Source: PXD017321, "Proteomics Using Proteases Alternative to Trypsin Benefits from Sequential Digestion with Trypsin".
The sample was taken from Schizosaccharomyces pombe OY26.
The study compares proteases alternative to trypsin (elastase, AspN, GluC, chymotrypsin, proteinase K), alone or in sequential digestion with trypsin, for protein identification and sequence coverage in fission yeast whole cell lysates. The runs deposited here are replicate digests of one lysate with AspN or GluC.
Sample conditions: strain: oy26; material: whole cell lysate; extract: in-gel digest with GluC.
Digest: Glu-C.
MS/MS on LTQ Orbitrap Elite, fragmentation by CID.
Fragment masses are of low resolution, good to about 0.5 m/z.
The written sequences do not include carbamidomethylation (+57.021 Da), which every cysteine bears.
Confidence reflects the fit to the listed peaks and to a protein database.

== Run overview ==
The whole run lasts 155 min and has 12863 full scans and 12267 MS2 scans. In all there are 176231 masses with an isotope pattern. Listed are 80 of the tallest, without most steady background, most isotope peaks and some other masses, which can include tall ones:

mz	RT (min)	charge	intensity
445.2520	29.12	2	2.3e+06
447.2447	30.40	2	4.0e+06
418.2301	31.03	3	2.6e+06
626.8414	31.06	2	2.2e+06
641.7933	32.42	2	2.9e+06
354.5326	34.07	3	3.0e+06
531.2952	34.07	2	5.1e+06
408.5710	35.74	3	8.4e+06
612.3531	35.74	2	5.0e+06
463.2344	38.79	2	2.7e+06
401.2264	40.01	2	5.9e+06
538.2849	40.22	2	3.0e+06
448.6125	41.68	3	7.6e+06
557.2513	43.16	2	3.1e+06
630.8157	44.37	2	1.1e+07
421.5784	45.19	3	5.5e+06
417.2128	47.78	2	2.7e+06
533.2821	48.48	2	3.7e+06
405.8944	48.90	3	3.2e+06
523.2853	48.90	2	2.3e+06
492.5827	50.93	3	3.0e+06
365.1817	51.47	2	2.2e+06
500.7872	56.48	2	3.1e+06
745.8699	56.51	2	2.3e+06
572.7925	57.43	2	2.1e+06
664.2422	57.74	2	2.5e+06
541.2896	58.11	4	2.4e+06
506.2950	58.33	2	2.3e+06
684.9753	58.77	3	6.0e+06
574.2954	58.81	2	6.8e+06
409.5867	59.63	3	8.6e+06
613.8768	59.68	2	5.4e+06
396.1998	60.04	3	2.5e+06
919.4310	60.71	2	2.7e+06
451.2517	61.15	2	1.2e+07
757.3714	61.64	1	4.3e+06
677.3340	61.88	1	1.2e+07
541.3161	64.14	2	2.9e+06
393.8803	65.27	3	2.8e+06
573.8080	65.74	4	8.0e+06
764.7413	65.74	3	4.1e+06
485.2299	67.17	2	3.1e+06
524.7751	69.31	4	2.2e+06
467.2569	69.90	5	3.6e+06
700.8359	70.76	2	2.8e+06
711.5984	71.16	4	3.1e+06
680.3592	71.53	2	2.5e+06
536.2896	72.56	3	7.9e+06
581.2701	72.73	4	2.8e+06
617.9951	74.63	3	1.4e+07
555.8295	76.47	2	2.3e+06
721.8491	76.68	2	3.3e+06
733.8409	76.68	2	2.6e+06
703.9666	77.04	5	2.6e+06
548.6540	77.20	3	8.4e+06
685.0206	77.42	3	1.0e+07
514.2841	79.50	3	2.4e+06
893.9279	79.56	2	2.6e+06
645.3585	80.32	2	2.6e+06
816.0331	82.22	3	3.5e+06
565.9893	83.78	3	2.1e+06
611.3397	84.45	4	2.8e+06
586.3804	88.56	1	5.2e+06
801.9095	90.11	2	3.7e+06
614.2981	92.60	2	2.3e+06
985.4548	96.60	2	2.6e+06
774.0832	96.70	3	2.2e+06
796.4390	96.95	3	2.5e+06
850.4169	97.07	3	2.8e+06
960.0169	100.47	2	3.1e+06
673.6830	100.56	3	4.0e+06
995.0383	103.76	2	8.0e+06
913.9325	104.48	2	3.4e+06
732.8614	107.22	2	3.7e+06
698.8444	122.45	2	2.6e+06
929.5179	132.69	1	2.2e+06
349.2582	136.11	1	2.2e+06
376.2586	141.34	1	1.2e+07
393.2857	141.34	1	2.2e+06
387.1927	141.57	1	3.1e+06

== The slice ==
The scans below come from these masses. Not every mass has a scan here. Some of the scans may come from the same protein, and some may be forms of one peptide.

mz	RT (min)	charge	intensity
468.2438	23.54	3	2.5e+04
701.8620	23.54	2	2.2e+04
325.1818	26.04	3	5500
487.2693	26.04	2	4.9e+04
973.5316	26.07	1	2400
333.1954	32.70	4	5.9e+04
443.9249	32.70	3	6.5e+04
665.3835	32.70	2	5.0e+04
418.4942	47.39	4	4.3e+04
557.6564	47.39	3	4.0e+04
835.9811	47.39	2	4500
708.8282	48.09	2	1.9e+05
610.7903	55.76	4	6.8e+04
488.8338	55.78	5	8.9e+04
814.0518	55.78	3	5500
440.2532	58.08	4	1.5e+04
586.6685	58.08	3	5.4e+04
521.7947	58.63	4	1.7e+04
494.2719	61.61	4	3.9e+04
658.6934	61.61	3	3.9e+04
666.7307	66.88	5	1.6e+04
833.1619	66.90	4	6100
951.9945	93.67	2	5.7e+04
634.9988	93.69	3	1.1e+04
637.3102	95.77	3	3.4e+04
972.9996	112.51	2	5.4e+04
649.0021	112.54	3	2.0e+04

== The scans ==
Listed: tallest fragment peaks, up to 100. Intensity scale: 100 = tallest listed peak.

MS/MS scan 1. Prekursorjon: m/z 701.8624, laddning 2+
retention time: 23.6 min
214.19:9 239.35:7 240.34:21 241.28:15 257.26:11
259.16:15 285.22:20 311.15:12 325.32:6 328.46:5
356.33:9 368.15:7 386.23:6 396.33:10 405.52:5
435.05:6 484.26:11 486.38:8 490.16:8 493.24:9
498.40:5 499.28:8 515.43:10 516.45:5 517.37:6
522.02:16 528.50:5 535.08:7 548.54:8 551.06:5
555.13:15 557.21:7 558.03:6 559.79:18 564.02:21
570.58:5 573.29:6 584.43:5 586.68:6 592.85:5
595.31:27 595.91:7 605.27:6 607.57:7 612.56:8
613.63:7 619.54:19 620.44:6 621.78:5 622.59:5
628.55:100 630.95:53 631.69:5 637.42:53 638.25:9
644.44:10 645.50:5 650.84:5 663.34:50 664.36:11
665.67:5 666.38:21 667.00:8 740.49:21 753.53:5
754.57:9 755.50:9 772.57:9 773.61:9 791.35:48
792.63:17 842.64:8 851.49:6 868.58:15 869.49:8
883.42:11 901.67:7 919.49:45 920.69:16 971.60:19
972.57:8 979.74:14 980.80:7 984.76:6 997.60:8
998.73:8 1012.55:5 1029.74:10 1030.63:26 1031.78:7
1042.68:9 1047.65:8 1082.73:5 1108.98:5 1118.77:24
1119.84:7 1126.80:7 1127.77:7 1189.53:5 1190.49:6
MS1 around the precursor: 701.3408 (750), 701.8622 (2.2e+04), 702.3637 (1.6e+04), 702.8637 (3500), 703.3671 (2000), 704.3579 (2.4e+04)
ID: AAAAAQKKKEEEE
Probability: 0.99
Source protein: Zuotin (zuo1, Q9Y7I8)
Fragment ions: 214.19 -> b3, 257.26 -> a4, 259.16 -> y2-H2O, 285.22 -> b4, 356.33 -> b5, 396.33 -> y6 2+, 484.26 -> b6, 499.28 -> b10 2+, 559.79 -> y9 2+, 564.02 -> b11 2+, 584.43 -> a7, 595.31 -> y10 2+ or b7-NH3, 628.55 -> b12 2+, 630.95 -> y11 2+, 663.34 -> y5, 664.36 -> y5 M+1, 666.38 -> y12 2+, 740.49 -> b8, 791.35 -> y6, 851.49 -> b9-NH3, 868.58 -> b9, 869.49 -> b9 M+1, 919.49 -> y7, 920.69 -> y7 M+1, 997.60 -> b10, 1047.65 -> y8, 1126.80 -> b11

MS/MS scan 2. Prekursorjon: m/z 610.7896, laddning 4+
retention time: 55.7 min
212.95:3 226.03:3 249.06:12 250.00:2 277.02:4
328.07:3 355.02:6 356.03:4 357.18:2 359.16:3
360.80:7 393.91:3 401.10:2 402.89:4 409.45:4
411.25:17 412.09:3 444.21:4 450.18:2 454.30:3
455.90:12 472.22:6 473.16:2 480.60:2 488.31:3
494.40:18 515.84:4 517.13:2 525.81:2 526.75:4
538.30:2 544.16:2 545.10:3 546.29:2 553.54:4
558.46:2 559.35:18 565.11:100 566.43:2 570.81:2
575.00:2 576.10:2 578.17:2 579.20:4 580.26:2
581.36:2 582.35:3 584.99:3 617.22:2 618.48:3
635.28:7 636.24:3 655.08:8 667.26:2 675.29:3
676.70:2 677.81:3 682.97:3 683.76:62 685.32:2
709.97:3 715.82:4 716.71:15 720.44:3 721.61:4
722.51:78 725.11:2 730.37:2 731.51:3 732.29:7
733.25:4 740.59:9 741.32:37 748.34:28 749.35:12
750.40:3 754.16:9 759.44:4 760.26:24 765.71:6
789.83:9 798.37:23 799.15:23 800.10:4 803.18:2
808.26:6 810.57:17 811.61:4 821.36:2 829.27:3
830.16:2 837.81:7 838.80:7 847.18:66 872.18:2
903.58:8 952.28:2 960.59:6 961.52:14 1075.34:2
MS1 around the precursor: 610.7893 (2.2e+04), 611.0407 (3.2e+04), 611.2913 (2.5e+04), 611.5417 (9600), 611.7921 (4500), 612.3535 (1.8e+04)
ID: YLDKDIPDDGESRDNKRFQE
Probability: 0.99
Source protein: Zuotin (zuo1, Q9Y7I8)
Fragment ions: 249.06 -> a2, 411.25 -> y6 2+, 455.90 -> y11 3+, 494.40 -> y12 3+, 565.11 -> y14 3+, 579.20 -> y4, 635.28 -> b5, 636.24 -> b5 M+1, 683.76 -> y11 2+ or y17 3+, 722.51 -> b18 3+, 741.32 -> y12 2+, 748.34 -> b6, 749.35 -> b6 M+1, 789.83 -> y13-NH3 2+ or y13-H2O 2+, 798.37 -> y13 2+, 810.57 -> b14 2+, 821.36 -> y6, 847.18 -> y14 2+, 960.59 -> b8

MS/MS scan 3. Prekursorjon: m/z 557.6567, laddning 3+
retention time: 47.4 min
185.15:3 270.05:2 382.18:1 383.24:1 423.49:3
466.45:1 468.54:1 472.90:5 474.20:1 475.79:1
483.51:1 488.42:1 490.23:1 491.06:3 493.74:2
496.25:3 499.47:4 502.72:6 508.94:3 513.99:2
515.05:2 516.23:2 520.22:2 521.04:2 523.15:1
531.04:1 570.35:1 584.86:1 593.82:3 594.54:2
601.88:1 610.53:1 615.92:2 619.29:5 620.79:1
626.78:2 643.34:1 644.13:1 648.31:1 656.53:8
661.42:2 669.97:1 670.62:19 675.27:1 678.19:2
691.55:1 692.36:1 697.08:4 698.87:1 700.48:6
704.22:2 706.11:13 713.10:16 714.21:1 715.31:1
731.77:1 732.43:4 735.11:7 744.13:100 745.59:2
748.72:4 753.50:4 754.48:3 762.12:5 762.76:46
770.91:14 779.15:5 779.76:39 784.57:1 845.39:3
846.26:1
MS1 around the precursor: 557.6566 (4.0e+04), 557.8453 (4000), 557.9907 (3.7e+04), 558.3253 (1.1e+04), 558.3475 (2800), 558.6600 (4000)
ID: IASNVSARKRVEIVE
Probability: 0.99
Source protein: Large ribosomal subunit protein eL32B (rpl3201, O42935)
Fragment ions: 185.15 -> b2, 593.82 -> y10 2+, 656.53 -> b12 2+, 700.48 -> y12 2+, 713.10 -> b13 2+, 744.13 -> y13 2+, 762.76 -> b14 2+, 770.91 -> y14-NH3 2+ or y14-H2O 2+, 779.76 -> y14 2+

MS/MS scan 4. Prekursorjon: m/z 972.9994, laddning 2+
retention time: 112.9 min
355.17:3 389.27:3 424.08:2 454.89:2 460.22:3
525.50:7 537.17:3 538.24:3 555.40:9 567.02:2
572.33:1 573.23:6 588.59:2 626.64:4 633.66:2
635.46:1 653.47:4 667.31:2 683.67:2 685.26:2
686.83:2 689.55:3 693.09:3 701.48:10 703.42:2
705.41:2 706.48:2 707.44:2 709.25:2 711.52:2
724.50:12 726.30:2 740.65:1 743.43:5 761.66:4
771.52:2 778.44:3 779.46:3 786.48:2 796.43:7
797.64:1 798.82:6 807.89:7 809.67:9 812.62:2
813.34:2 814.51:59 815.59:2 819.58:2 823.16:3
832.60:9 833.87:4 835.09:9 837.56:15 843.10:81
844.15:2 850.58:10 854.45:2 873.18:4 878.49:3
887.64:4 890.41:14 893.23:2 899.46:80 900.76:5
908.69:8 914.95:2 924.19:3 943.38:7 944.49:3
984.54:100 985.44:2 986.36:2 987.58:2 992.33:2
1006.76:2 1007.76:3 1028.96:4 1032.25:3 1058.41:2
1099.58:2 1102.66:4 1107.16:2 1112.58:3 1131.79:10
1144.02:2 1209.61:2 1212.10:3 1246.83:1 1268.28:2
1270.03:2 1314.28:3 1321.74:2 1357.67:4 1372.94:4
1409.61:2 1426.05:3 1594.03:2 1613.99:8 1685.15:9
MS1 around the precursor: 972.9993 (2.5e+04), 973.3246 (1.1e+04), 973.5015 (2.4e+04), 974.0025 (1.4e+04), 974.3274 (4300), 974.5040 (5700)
ID: [+42.0106]-SAGDSIQLFPPTTKQAIE
Probability: 0.99
Source protein: Zuotin (zuo1, Q9Y7I8)
Fragment ions: 355.17 -> b4-H2O, 460.22 -> b5, 555.40 -> b6-H2O, 588.59 -> y5, 689.55 -> y6, 701.48 -> b7, 786.48 -> a8, 796.43 -> b8-H2O, 814.51 -> b8, 815.59 -> b8 M+1, 843.10 -> b16 2+, 873.18 -> y16 2+, 887.64 -> y8, 899.46 -> b17 2+ or y17-H2O 2+, 908.69 -> y17 2+, 984.54 -> y9, 985.44 -> y9 M+1, 1131.79 -> y10, 1357.67 -> b13, 1372.94 -> y12, 1613.99 -> b15, 1685.15 -> b16

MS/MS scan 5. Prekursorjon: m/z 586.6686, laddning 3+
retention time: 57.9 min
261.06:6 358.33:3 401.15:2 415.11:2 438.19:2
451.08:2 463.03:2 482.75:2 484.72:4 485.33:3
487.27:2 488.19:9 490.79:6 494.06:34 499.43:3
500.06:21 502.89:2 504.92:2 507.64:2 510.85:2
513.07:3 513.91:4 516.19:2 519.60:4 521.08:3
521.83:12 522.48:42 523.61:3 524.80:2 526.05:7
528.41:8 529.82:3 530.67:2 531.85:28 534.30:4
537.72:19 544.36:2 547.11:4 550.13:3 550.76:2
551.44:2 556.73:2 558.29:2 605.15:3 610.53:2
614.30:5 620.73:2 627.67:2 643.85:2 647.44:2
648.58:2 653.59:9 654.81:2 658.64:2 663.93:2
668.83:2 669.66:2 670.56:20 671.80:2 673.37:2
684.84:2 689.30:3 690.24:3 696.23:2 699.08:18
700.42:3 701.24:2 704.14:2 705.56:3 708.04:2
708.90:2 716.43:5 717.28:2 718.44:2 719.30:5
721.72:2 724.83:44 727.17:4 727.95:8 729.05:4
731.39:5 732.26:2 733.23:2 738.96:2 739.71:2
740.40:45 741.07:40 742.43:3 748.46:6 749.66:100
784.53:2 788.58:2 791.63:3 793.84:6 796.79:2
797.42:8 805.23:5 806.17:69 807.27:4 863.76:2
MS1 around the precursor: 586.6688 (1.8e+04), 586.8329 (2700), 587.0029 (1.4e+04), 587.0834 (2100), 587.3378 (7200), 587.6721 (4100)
ID: ARFSKKQPVPSLGTIE
Probability: 0.99
Source protein: Zuotin (zuo1, Q9Y7I8)
Fragment ions: 261.06 -> y2, 500.06 -> b14 3+, 521.83 -> b9 2+, 537.72 -> b15 3+, 670.56 -> b12 2+, 699.08 -> b13 2+, 716.43 -> y7, 717.28 -> y7 M+1, 718.44 -> b6, 740.40 -> b14-H2O 2+, 749.66 -> b14 2+, 806.17 -> b15 2+

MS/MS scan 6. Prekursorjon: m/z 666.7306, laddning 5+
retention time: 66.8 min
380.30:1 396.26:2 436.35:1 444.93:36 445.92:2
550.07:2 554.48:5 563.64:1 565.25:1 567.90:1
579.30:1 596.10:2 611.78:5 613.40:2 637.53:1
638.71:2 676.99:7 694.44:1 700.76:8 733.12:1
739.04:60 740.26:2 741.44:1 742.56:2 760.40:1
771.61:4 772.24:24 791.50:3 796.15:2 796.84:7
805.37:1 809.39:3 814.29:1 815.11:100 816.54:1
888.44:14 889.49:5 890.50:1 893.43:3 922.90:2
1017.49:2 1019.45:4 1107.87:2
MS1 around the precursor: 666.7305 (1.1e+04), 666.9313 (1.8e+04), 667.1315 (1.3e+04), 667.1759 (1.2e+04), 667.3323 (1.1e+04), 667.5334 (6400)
ID: ILSDPVRRRQFDSVDENADVEPPESTTKE
Probability: 0.90
Source protein: Zuotin (zuo1, Q9Y7I8)
Fragment ions: 444.93 -> y8 2+, 739.04 -> b19 3+, 742.56 -> b12 2+, 791.50 -> y7, 815.11 -> b21 3+, 888.44 -> y8, 889.49 -> y8 M+1

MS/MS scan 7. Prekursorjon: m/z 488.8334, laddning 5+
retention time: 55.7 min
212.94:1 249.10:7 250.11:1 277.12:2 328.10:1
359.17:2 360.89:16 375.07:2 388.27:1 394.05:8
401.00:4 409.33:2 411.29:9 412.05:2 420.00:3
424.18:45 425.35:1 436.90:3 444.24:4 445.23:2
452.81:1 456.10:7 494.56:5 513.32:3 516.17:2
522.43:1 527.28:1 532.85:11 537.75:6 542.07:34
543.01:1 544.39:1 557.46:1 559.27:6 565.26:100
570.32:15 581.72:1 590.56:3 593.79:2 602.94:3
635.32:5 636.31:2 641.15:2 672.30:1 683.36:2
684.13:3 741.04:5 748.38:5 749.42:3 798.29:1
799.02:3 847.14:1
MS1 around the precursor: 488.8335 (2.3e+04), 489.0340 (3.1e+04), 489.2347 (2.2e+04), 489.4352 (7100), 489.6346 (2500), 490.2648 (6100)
The same neutral mass as scan 2, in a different charge state and at about the same time. The peaks in common include that scan's b5, b6, y6 2+, y12 2+ and y14 3+.
ID: YLDKDIPDDGESRDNKRFQE
Probability: 0.99
Source protein: Zuotin (zuo1, Q9Y7I8)
Fragment ions: 249.10 -> a2, 277.12 -> b2, 411.29 -> y6 2+, 532.85 -> y13 3+, 565.26 -> y14 3+, 635.32 -> b5, 636.31 -> b5 M+1, 683.36 -> y11 2+, 741.04 -> y12 2+, 748.38 -> b6, 749.42 -> b6 M+1

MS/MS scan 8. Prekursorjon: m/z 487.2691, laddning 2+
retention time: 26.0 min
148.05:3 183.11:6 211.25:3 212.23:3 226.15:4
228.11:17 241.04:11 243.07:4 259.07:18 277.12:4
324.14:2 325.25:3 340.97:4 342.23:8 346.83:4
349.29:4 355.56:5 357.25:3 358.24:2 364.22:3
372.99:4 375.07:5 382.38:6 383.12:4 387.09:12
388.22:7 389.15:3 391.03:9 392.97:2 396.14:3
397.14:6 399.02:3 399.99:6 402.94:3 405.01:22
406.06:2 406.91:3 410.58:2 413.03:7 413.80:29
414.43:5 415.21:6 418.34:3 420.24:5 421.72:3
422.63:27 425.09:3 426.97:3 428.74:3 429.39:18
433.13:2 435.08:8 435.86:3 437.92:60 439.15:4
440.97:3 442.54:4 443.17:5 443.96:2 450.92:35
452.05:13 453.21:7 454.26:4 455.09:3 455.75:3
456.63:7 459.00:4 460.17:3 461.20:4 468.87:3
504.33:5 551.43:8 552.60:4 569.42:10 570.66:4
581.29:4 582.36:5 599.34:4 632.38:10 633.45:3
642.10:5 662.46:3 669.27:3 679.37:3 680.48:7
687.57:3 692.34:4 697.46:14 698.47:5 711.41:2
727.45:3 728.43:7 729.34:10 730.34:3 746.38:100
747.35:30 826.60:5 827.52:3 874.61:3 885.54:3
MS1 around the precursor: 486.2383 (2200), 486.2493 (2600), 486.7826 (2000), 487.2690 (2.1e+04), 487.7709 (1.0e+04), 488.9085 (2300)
ID: VKNKVQEE
Probability: 0.99
Source protein: Zuotin (zuo1, Q9Y7I8)
Fragment ions: 148.05 -> y1, 211.25 -> b2-NH3, 228.11 -> b2, 259.07 -> y2-H2O, 277.12 -> y2, 325.25 -> b3-NH3, 342.23 -> b3, 387.09 -> y3-H2O, 413.80 -> b7 2+, 437.92 -> y7 2+, 504.33 -> y4, 551.43 -> b5-H2O, 552.60 -> b5-H2O M+1, 569.42 -> b5, 632.38 -> y5, 633.45 -> y5 M+1, 697.46 -> b6, 698.47 -> b6 M+1, 729.34 -> y6-NH3, 730.34 -> y6-NH3 M+1, 746.38 -> y6, 747.35 -> y6 M+1

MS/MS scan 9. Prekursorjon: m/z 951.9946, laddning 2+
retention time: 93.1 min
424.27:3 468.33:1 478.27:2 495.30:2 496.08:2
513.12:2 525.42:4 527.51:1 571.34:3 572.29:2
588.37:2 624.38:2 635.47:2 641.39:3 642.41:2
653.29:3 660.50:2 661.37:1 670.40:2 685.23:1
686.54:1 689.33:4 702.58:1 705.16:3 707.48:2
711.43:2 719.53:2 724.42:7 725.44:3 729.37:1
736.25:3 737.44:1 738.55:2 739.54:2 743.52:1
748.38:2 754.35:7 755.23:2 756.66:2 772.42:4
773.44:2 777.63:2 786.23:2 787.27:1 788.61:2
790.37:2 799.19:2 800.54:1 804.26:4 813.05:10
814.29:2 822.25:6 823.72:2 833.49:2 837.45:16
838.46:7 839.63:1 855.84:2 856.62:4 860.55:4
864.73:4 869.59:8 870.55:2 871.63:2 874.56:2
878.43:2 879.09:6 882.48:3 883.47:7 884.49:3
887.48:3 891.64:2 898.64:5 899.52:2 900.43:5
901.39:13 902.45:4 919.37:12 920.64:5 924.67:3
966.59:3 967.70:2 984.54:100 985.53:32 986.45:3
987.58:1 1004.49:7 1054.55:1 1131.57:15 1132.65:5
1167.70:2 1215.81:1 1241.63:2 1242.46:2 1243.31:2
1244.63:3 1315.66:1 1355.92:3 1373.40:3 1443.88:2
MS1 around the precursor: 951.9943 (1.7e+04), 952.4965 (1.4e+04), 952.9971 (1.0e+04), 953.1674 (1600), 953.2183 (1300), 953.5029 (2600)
Relative to scan 4, this peptide measures about 42.01 Da lighter. Recurring here: that scan's y5, y6, y8, y9 and y10.
ID: SAGDSIQLFPPTTKQAIE
Probability: 0.99
Source protein: Zuotin (zuo1, Q9Y7I8)
Fragment ions: 513.12 -> b6-H2O, 571.34 -> y5-NH3, 588.37 -> y5, 641.39 -> b7-H2O, 689.33 -> y6, 754.35 -> b8-H2O, 790.37 -> y7, 813.05 -> b16-H2O 2+, 869.59 -> y8-H2O or b17-H2O 2+, 887.48 -> y8, 901.39 -> b9-H2O, 919.37 -> b9, 966.59 -> y9-H2O, 967.70 -> y9-H2O M+1, 984.54 -> y9, 985.53 -> y9 M+1, 1131.57 -> y10, 1132.65 -> y10 M+1, 1244.63 -> y11

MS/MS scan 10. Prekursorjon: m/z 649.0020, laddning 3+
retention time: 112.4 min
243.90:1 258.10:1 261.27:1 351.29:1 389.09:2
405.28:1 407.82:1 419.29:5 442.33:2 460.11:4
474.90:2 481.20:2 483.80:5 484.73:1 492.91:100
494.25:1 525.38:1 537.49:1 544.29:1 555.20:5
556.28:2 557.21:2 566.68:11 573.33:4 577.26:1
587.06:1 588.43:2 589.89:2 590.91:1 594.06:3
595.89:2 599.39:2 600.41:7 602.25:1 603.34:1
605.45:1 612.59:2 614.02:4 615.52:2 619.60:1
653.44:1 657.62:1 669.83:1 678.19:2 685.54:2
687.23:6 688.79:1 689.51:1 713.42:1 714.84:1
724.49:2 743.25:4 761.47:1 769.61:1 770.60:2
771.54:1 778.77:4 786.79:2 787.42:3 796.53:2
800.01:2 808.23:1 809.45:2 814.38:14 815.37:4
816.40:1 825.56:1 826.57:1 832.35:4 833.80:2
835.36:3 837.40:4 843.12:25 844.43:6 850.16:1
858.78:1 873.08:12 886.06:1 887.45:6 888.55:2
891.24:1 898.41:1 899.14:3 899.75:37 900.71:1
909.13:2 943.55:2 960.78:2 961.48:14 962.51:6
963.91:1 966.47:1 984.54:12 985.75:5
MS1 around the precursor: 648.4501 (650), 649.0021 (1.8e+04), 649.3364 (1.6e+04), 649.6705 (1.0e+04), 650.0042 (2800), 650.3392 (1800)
The same neutral mass as scan 4, at another charge and at about the same time. The peaks in common include scan 4's b5, b8, b16 2+, y5, y8, y9 and y16 2+.
ID: [+42.0106]-SAGDSIQLFPPTTKQAIE
Probability: 0.99
Source protein: Zuotin (zuo1, Q9Y7I8)
Fragment ions: 460.11 -> b5, 481.20 -> b9 2+, 483.80 -> y9-H2O 2+, 492.91 -> y9 2+, 555.20 -> b6-H2O, 556.28 -> b6-H2O M+1, 566.68 -> y10 2+, 573.33 -> b6, 588.43 -> y5, 814.38 -> b8, 815.37 -> b8 M+1, 843.12 -> b16 2+, 844.43 -> y15 2+, 873.08 -> y16 2+, 887.45 -> y8, 888.55 -> y8 M+1, 899.75 -> b17 2+, 961.48 -> b9, 962.51 -> b9 M+1, 984.54 -> y9

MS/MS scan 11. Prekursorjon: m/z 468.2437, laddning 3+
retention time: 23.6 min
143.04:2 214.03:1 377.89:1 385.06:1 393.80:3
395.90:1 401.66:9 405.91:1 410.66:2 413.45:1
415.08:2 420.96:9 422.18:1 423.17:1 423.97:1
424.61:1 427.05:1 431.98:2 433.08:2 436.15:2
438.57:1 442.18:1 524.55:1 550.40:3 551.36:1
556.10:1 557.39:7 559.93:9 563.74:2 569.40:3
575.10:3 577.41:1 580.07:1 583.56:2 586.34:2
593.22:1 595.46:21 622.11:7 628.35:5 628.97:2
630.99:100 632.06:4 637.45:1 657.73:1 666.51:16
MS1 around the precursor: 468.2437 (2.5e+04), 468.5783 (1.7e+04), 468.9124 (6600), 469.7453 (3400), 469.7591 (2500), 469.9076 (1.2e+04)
Same neutral mass as scan 1, in a different charge state and at about the same time. Shared peaks include scan 1's b12 2+, y9 2+, y11 2+ and y12 2+.
ID: AAAAAQKKKEEEE
Probability: 0.99
Source protein: Zuotin (zuo1, Q9Y7I8)
Fragment ions: 143.04 -> b2, 420.96 -> y11 3+, 559.93 -> y9 2+, 586.34 -> y10-H2O 2+, 595.46 -> y10 2+, 628.35 -> b12 2+, 630.99 -> y11 2+, 666.51 -> y12 2+

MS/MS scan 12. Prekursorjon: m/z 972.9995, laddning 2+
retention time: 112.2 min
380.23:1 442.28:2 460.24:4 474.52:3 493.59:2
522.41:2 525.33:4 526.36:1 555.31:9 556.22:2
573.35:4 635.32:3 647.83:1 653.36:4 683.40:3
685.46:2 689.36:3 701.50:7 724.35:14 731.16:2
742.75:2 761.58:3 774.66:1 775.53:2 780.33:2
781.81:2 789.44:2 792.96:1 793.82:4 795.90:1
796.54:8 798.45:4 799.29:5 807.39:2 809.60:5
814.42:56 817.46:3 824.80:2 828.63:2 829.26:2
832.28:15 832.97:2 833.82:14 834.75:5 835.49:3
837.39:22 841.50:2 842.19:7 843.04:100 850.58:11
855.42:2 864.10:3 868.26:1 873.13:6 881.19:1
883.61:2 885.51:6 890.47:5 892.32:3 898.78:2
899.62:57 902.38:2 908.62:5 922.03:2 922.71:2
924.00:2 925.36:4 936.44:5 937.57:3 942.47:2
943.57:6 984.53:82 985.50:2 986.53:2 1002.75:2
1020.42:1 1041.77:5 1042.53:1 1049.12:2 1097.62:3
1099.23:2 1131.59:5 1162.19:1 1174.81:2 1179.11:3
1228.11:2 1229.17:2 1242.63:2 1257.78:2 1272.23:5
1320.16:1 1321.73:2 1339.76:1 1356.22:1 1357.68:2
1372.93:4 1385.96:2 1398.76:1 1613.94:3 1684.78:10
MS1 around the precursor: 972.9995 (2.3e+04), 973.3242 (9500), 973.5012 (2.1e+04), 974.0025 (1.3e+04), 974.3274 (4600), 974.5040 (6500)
The same precursor as scan 4. Recurring here: that scan's b15, b16, b16 2+, y6, y9, y10, y16 2+ and y17 2+.
ID: [+42.0106]-SAGDSIQLFPPTTKQAIE
Probability: 0.99
Source protein: Zuotin (zuo1, Q9Y7I8)
Fragment ions: 555.31 -> b6-H2O, 573.35 -> b6, 683.40 -> b7-H2O, 689.36 -> y6, 814.42 -> b8, 843.04 -> b16 2+, 873.13 -> y16 2+, 899.62 -> b17 2+ or y17-H2O 2+, 908.62 -> y17 2+, 943.57 -> b9-H2O, 984.53 -> y9, 985.50 -> y9 M+1, 1131.59 -> y10, 1357.68 -> b13, 1613.94 -> b15, 1684.78 -> b16

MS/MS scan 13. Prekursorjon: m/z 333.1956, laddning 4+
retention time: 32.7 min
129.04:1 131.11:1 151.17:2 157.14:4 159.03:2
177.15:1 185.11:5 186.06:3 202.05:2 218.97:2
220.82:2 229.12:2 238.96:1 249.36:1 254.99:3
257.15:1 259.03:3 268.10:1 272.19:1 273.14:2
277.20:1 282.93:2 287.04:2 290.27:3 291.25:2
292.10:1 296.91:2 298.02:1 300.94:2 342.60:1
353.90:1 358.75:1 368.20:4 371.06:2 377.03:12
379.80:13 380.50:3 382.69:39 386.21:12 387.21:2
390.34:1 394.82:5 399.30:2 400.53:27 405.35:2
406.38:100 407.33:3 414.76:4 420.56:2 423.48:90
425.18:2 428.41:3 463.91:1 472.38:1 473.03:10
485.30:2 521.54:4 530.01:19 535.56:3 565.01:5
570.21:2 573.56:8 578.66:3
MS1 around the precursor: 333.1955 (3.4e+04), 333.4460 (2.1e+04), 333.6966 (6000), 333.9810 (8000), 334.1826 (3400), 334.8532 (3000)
Compared with scan 3, this peptide measures about 341.19 Da lighter. The peaks in common include that scan's b2. Shifted by that mass, divided by the ion's charge: that scan's y10 2+ to 423.48 (y7 2+ here), y12 2+ to 530.01 (y9 2+ here), y13 2+ to 573.56 (y10 2+ here).
ID: IASNVSARKRVE
Probability: 0.99
Source protein: Large ribosomal subunit protein eL32B (rpl3201, O42935)
Fragment ions: 157.14 -> a2, 185.11 -> b2, 229.12 -> y2-H2O, 368.20 -> b4-H2O, 379.80 -> y6 2+, 382.69 -> y10 3+, 386.21 -> b4, 387.21 -> b4 M+1, 400.53 -> b8 2+ or y11-H2O 3+, 406.38 -> y11 3+, 423.48 -> y7 2+, 473.03 -> y8 2+, 530.01 -> y9 2+, 573.56 -> y10 2+

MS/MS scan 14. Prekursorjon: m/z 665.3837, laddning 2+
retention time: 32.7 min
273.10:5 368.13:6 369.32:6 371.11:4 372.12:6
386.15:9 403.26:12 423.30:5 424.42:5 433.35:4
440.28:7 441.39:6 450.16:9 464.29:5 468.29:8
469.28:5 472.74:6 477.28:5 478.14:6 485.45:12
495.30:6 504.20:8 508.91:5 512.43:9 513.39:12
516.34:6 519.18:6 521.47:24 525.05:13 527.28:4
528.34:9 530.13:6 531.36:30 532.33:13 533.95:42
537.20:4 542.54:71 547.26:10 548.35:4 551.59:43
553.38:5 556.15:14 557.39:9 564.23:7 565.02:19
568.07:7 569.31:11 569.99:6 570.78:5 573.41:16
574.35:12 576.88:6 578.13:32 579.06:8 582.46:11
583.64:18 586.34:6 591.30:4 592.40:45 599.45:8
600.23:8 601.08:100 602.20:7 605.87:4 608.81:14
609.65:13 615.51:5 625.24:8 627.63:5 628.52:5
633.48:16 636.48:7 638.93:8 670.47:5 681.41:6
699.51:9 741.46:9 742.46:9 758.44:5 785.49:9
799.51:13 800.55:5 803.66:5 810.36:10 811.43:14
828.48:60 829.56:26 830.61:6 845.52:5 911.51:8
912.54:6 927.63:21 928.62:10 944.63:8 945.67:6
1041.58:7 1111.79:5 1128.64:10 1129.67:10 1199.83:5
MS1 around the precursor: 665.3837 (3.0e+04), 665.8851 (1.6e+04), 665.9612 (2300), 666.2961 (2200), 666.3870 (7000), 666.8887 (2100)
Relative to scan 3, the neutral mass is about 341.20 Da lighter. Moved by the same mass, divided by the ion's charge: that scan's b13 2+ to 542.54 (b10 2+ here), y13 2+ to 573.41 (y10 2+ here), y14 2+ to 608.81 (y11 2+ here).
ID: IASNVSARKRVE
Probability: 0.99
Source protein: Large ribosomal subunit protein eL32B (rpl3201, O42935)
Fragment ions: 368.13 -> b4-H2O, 386.15 -> b4, 403.26 -> y3, 468.29 -> b5-NH3, 485.45 -> b5, 513.39 -> y4-H2O, 531.36 -> y4, 532.33 -> y4 M+1, 542.54 -> b10 2+, 573.41 -> y10 2+, 608.81 -> y11 2+, 625.24 -> b7-H2O, 670.47 -> y5-NH3, 741.46 -> y6-NH3, 758.44 -> y6, 799.51 -> b8, 800.55 -> b8 M+1, 828.48 -> y7-NH3, 829.56 -> y7-NH3 M+1, 845.52 -> y7, 927.63 -> b9, 928.62 -> b9 M+1, 944.63 -> y8, 945.67 -> y8 M+1, 1041.58 -> y9-NH3, 1128.64 -> y10-NH3

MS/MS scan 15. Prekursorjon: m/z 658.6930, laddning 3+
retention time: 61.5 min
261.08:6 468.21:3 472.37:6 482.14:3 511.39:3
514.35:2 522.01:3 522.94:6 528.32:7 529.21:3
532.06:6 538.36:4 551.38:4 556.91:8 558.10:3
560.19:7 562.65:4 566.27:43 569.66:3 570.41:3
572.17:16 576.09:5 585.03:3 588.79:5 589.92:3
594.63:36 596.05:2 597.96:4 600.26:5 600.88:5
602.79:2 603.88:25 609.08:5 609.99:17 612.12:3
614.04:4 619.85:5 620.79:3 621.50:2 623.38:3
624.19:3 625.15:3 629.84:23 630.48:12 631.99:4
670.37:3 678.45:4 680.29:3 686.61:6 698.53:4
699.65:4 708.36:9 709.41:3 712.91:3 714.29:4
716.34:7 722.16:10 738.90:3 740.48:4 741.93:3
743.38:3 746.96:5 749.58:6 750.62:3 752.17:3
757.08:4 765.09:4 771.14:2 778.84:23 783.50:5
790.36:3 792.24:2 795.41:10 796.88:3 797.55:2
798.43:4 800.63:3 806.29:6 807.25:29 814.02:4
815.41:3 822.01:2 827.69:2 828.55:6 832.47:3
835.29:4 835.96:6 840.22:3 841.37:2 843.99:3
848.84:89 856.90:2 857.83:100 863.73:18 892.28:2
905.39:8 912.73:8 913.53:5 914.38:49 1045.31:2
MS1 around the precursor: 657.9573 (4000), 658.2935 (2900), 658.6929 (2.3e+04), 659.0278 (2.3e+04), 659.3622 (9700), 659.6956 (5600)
Relative to scan 5, the neutral mass is about 216.07 Da heavier. Shared peaks include that scan's y2 and y7. Moved by the same mass, divided by the ion's charge: scan 5's b12 2+ to 778.84 (b14 2+ here), b13 2+ to 807.25 (b15 2+ here), b14 2+ to 857.83 (b16 2+ here), b14 3+ to 572.17 (b16 3+ here), b15 2+ to 914.38 (b17 2+ here).
ID: SEARFSKKQPVPSLGTIE
Probability: 0.99
Source protein: Zuotin (zuo1, Q9Y7I8)
Fragment ions: 261.08 -> y2, 572.17 -> b16 3+, 609.99 -> b17 3+, 629.84 -> b11 2+ or y17 3+, 716.34 -> y7, 722.16 -> b13 2+, 778.84 -> b14 2+, 806.29 -> b7, 807.25 -> b15 2+, 815.41 -> y8, 848.84 -> b16-H2O 2+ or b16-NH3 2+, 857.83 -> b16 2+, 905.39 -> b17-NH3 2+ or b17-H2O 2+, 914.38 -> b17 2+

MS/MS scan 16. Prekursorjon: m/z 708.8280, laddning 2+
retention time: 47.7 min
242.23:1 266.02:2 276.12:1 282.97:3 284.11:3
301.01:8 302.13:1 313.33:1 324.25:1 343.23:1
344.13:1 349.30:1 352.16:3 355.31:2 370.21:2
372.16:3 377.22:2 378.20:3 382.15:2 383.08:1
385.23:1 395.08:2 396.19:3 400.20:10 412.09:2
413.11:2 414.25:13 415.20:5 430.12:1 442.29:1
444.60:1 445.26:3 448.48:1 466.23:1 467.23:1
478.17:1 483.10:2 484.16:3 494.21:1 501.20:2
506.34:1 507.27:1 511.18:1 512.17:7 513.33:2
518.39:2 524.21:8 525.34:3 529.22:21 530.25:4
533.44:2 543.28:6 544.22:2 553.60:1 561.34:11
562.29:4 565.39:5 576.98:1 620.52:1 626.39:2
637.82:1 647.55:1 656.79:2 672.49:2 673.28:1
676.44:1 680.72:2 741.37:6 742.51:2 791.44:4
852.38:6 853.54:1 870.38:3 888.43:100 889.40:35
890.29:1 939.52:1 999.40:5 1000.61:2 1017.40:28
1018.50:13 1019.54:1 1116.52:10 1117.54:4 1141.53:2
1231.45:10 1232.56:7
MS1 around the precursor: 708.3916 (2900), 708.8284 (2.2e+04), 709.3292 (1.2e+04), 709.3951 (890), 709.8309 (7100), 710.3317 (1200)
ID: NADVEPPESTTKE
Probability: 0.99
Source protein: Zuotin (zuo1, Q9Y7I8)
Fragment ions: 301.01 -> b3, 372.16 -> a4, 377.22 -> y3, 396.19 -> y7 2+, 400.20 -> b4, 501.20 -> a5, 512.17 -> b5-NH3, 513.33 -> b5-NH3 M+1, 529.22 -> b5, 530.25 -> b5 M+1, 565.39 -> y5, 791.44 -> y7, 852.38 -> b8, 853.54 -> b8 M+1, 870.38 -> y8-H2O, 888.43 -> y8, 889.40 -> y8 M+1, 999.40 -> y9-H2O, 1017.40 -> y9, 1018.50 -> y9 M+1, 1116.52 -> y10, 1117.54 -> y10 M+1, 1231.45 -> y11, 1232.56 -> y11 M+1

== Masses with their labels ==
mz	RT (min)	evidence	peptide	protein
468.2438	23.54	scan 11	AAAAAQKKKEEEE	zuo1
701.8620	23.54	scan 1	AAAAAQKKKEEEE	zuo1
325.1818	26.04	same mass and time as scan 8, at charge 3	VKNKVQEE	zuo1
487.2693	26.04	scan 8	VKNKVQEE	zuo1
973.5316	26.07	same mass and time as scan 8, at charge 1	VKNKVQEE	zuo1
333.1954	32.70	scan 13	IASNVSARKRVE	rpl3201
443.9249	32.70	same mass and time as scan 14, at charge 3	IASNVSARKRVE	rpl3201
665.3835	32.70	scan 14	IASNVSARKRVE	rpl3201
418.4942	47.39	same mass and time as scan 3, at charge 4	IASNVSARKRVEIVE	rpl3201
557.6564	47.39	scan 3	IASNVSARKRVEIVE	rpl3201
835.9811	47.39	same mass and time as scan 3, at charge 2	IASNVSARKRVEIVE	rpl3201
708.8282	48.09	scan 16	NADVEPPESTTKE	zuo1
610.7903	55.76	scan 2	YLDKDIPDDGESRDNKRFQE	zuo1
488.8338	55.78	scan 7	YLDKDIPDDGESRDNKRFQE	zuo1
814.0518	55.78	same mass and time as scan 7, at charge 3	YLDKDIPDDGESRDNKRFQE	zuo1
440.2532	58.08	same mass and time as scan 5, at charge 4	ARFSKKQPVPSLGTIE	zuo1
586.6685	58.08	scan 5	ARFSKKQPVPSLGTIE	zuo1
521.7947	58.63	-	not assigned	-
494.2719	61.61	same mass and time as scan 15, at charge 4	SEARFSKKQPVPSLGTIE	zuo1
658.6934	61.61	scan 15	SEARFSKKQPVPSLGTIE	zuo1
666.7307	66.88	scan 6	ILSDPVRRRQFDSVDENADVEPPESTTKE	zuo1
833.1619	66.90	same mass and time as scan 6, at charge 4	ILSDPVRRRQFDSVDENADVEPPESTTKE	zuo1
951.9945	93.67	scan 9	SAGDSIQLFPPTTKQAIE	zuo1
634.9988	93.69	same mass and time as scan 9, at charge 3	SAGDSIQLFPPTTKQAIE	zuo1
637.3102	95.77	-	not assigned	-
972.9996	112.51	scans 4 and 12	[+42.0106]-SAGDSIQLFPPTTKQAIE	zuo1
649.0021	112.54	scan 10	[+42.0106]-SAGDSIQLFPPTTKQAIE	zuo1

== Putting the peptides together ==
- Scans 1, 2, 4, 5, 6, 7, 8, 9, 10, 11, 12, 15 and 16: 8 peptides of Zuotin (zuo1, Q9Y7I8). These scans cover residues 2-19, 64-71, 153-181, 193-210, 234-253 and 310-322 of its 442 residues.
- Scans 3, 13 and 14: 2 peptides of Large ribosomal subunit protein eL32B (rpl3201, O42935). These scans cover residues 93-107 of its 127 residues.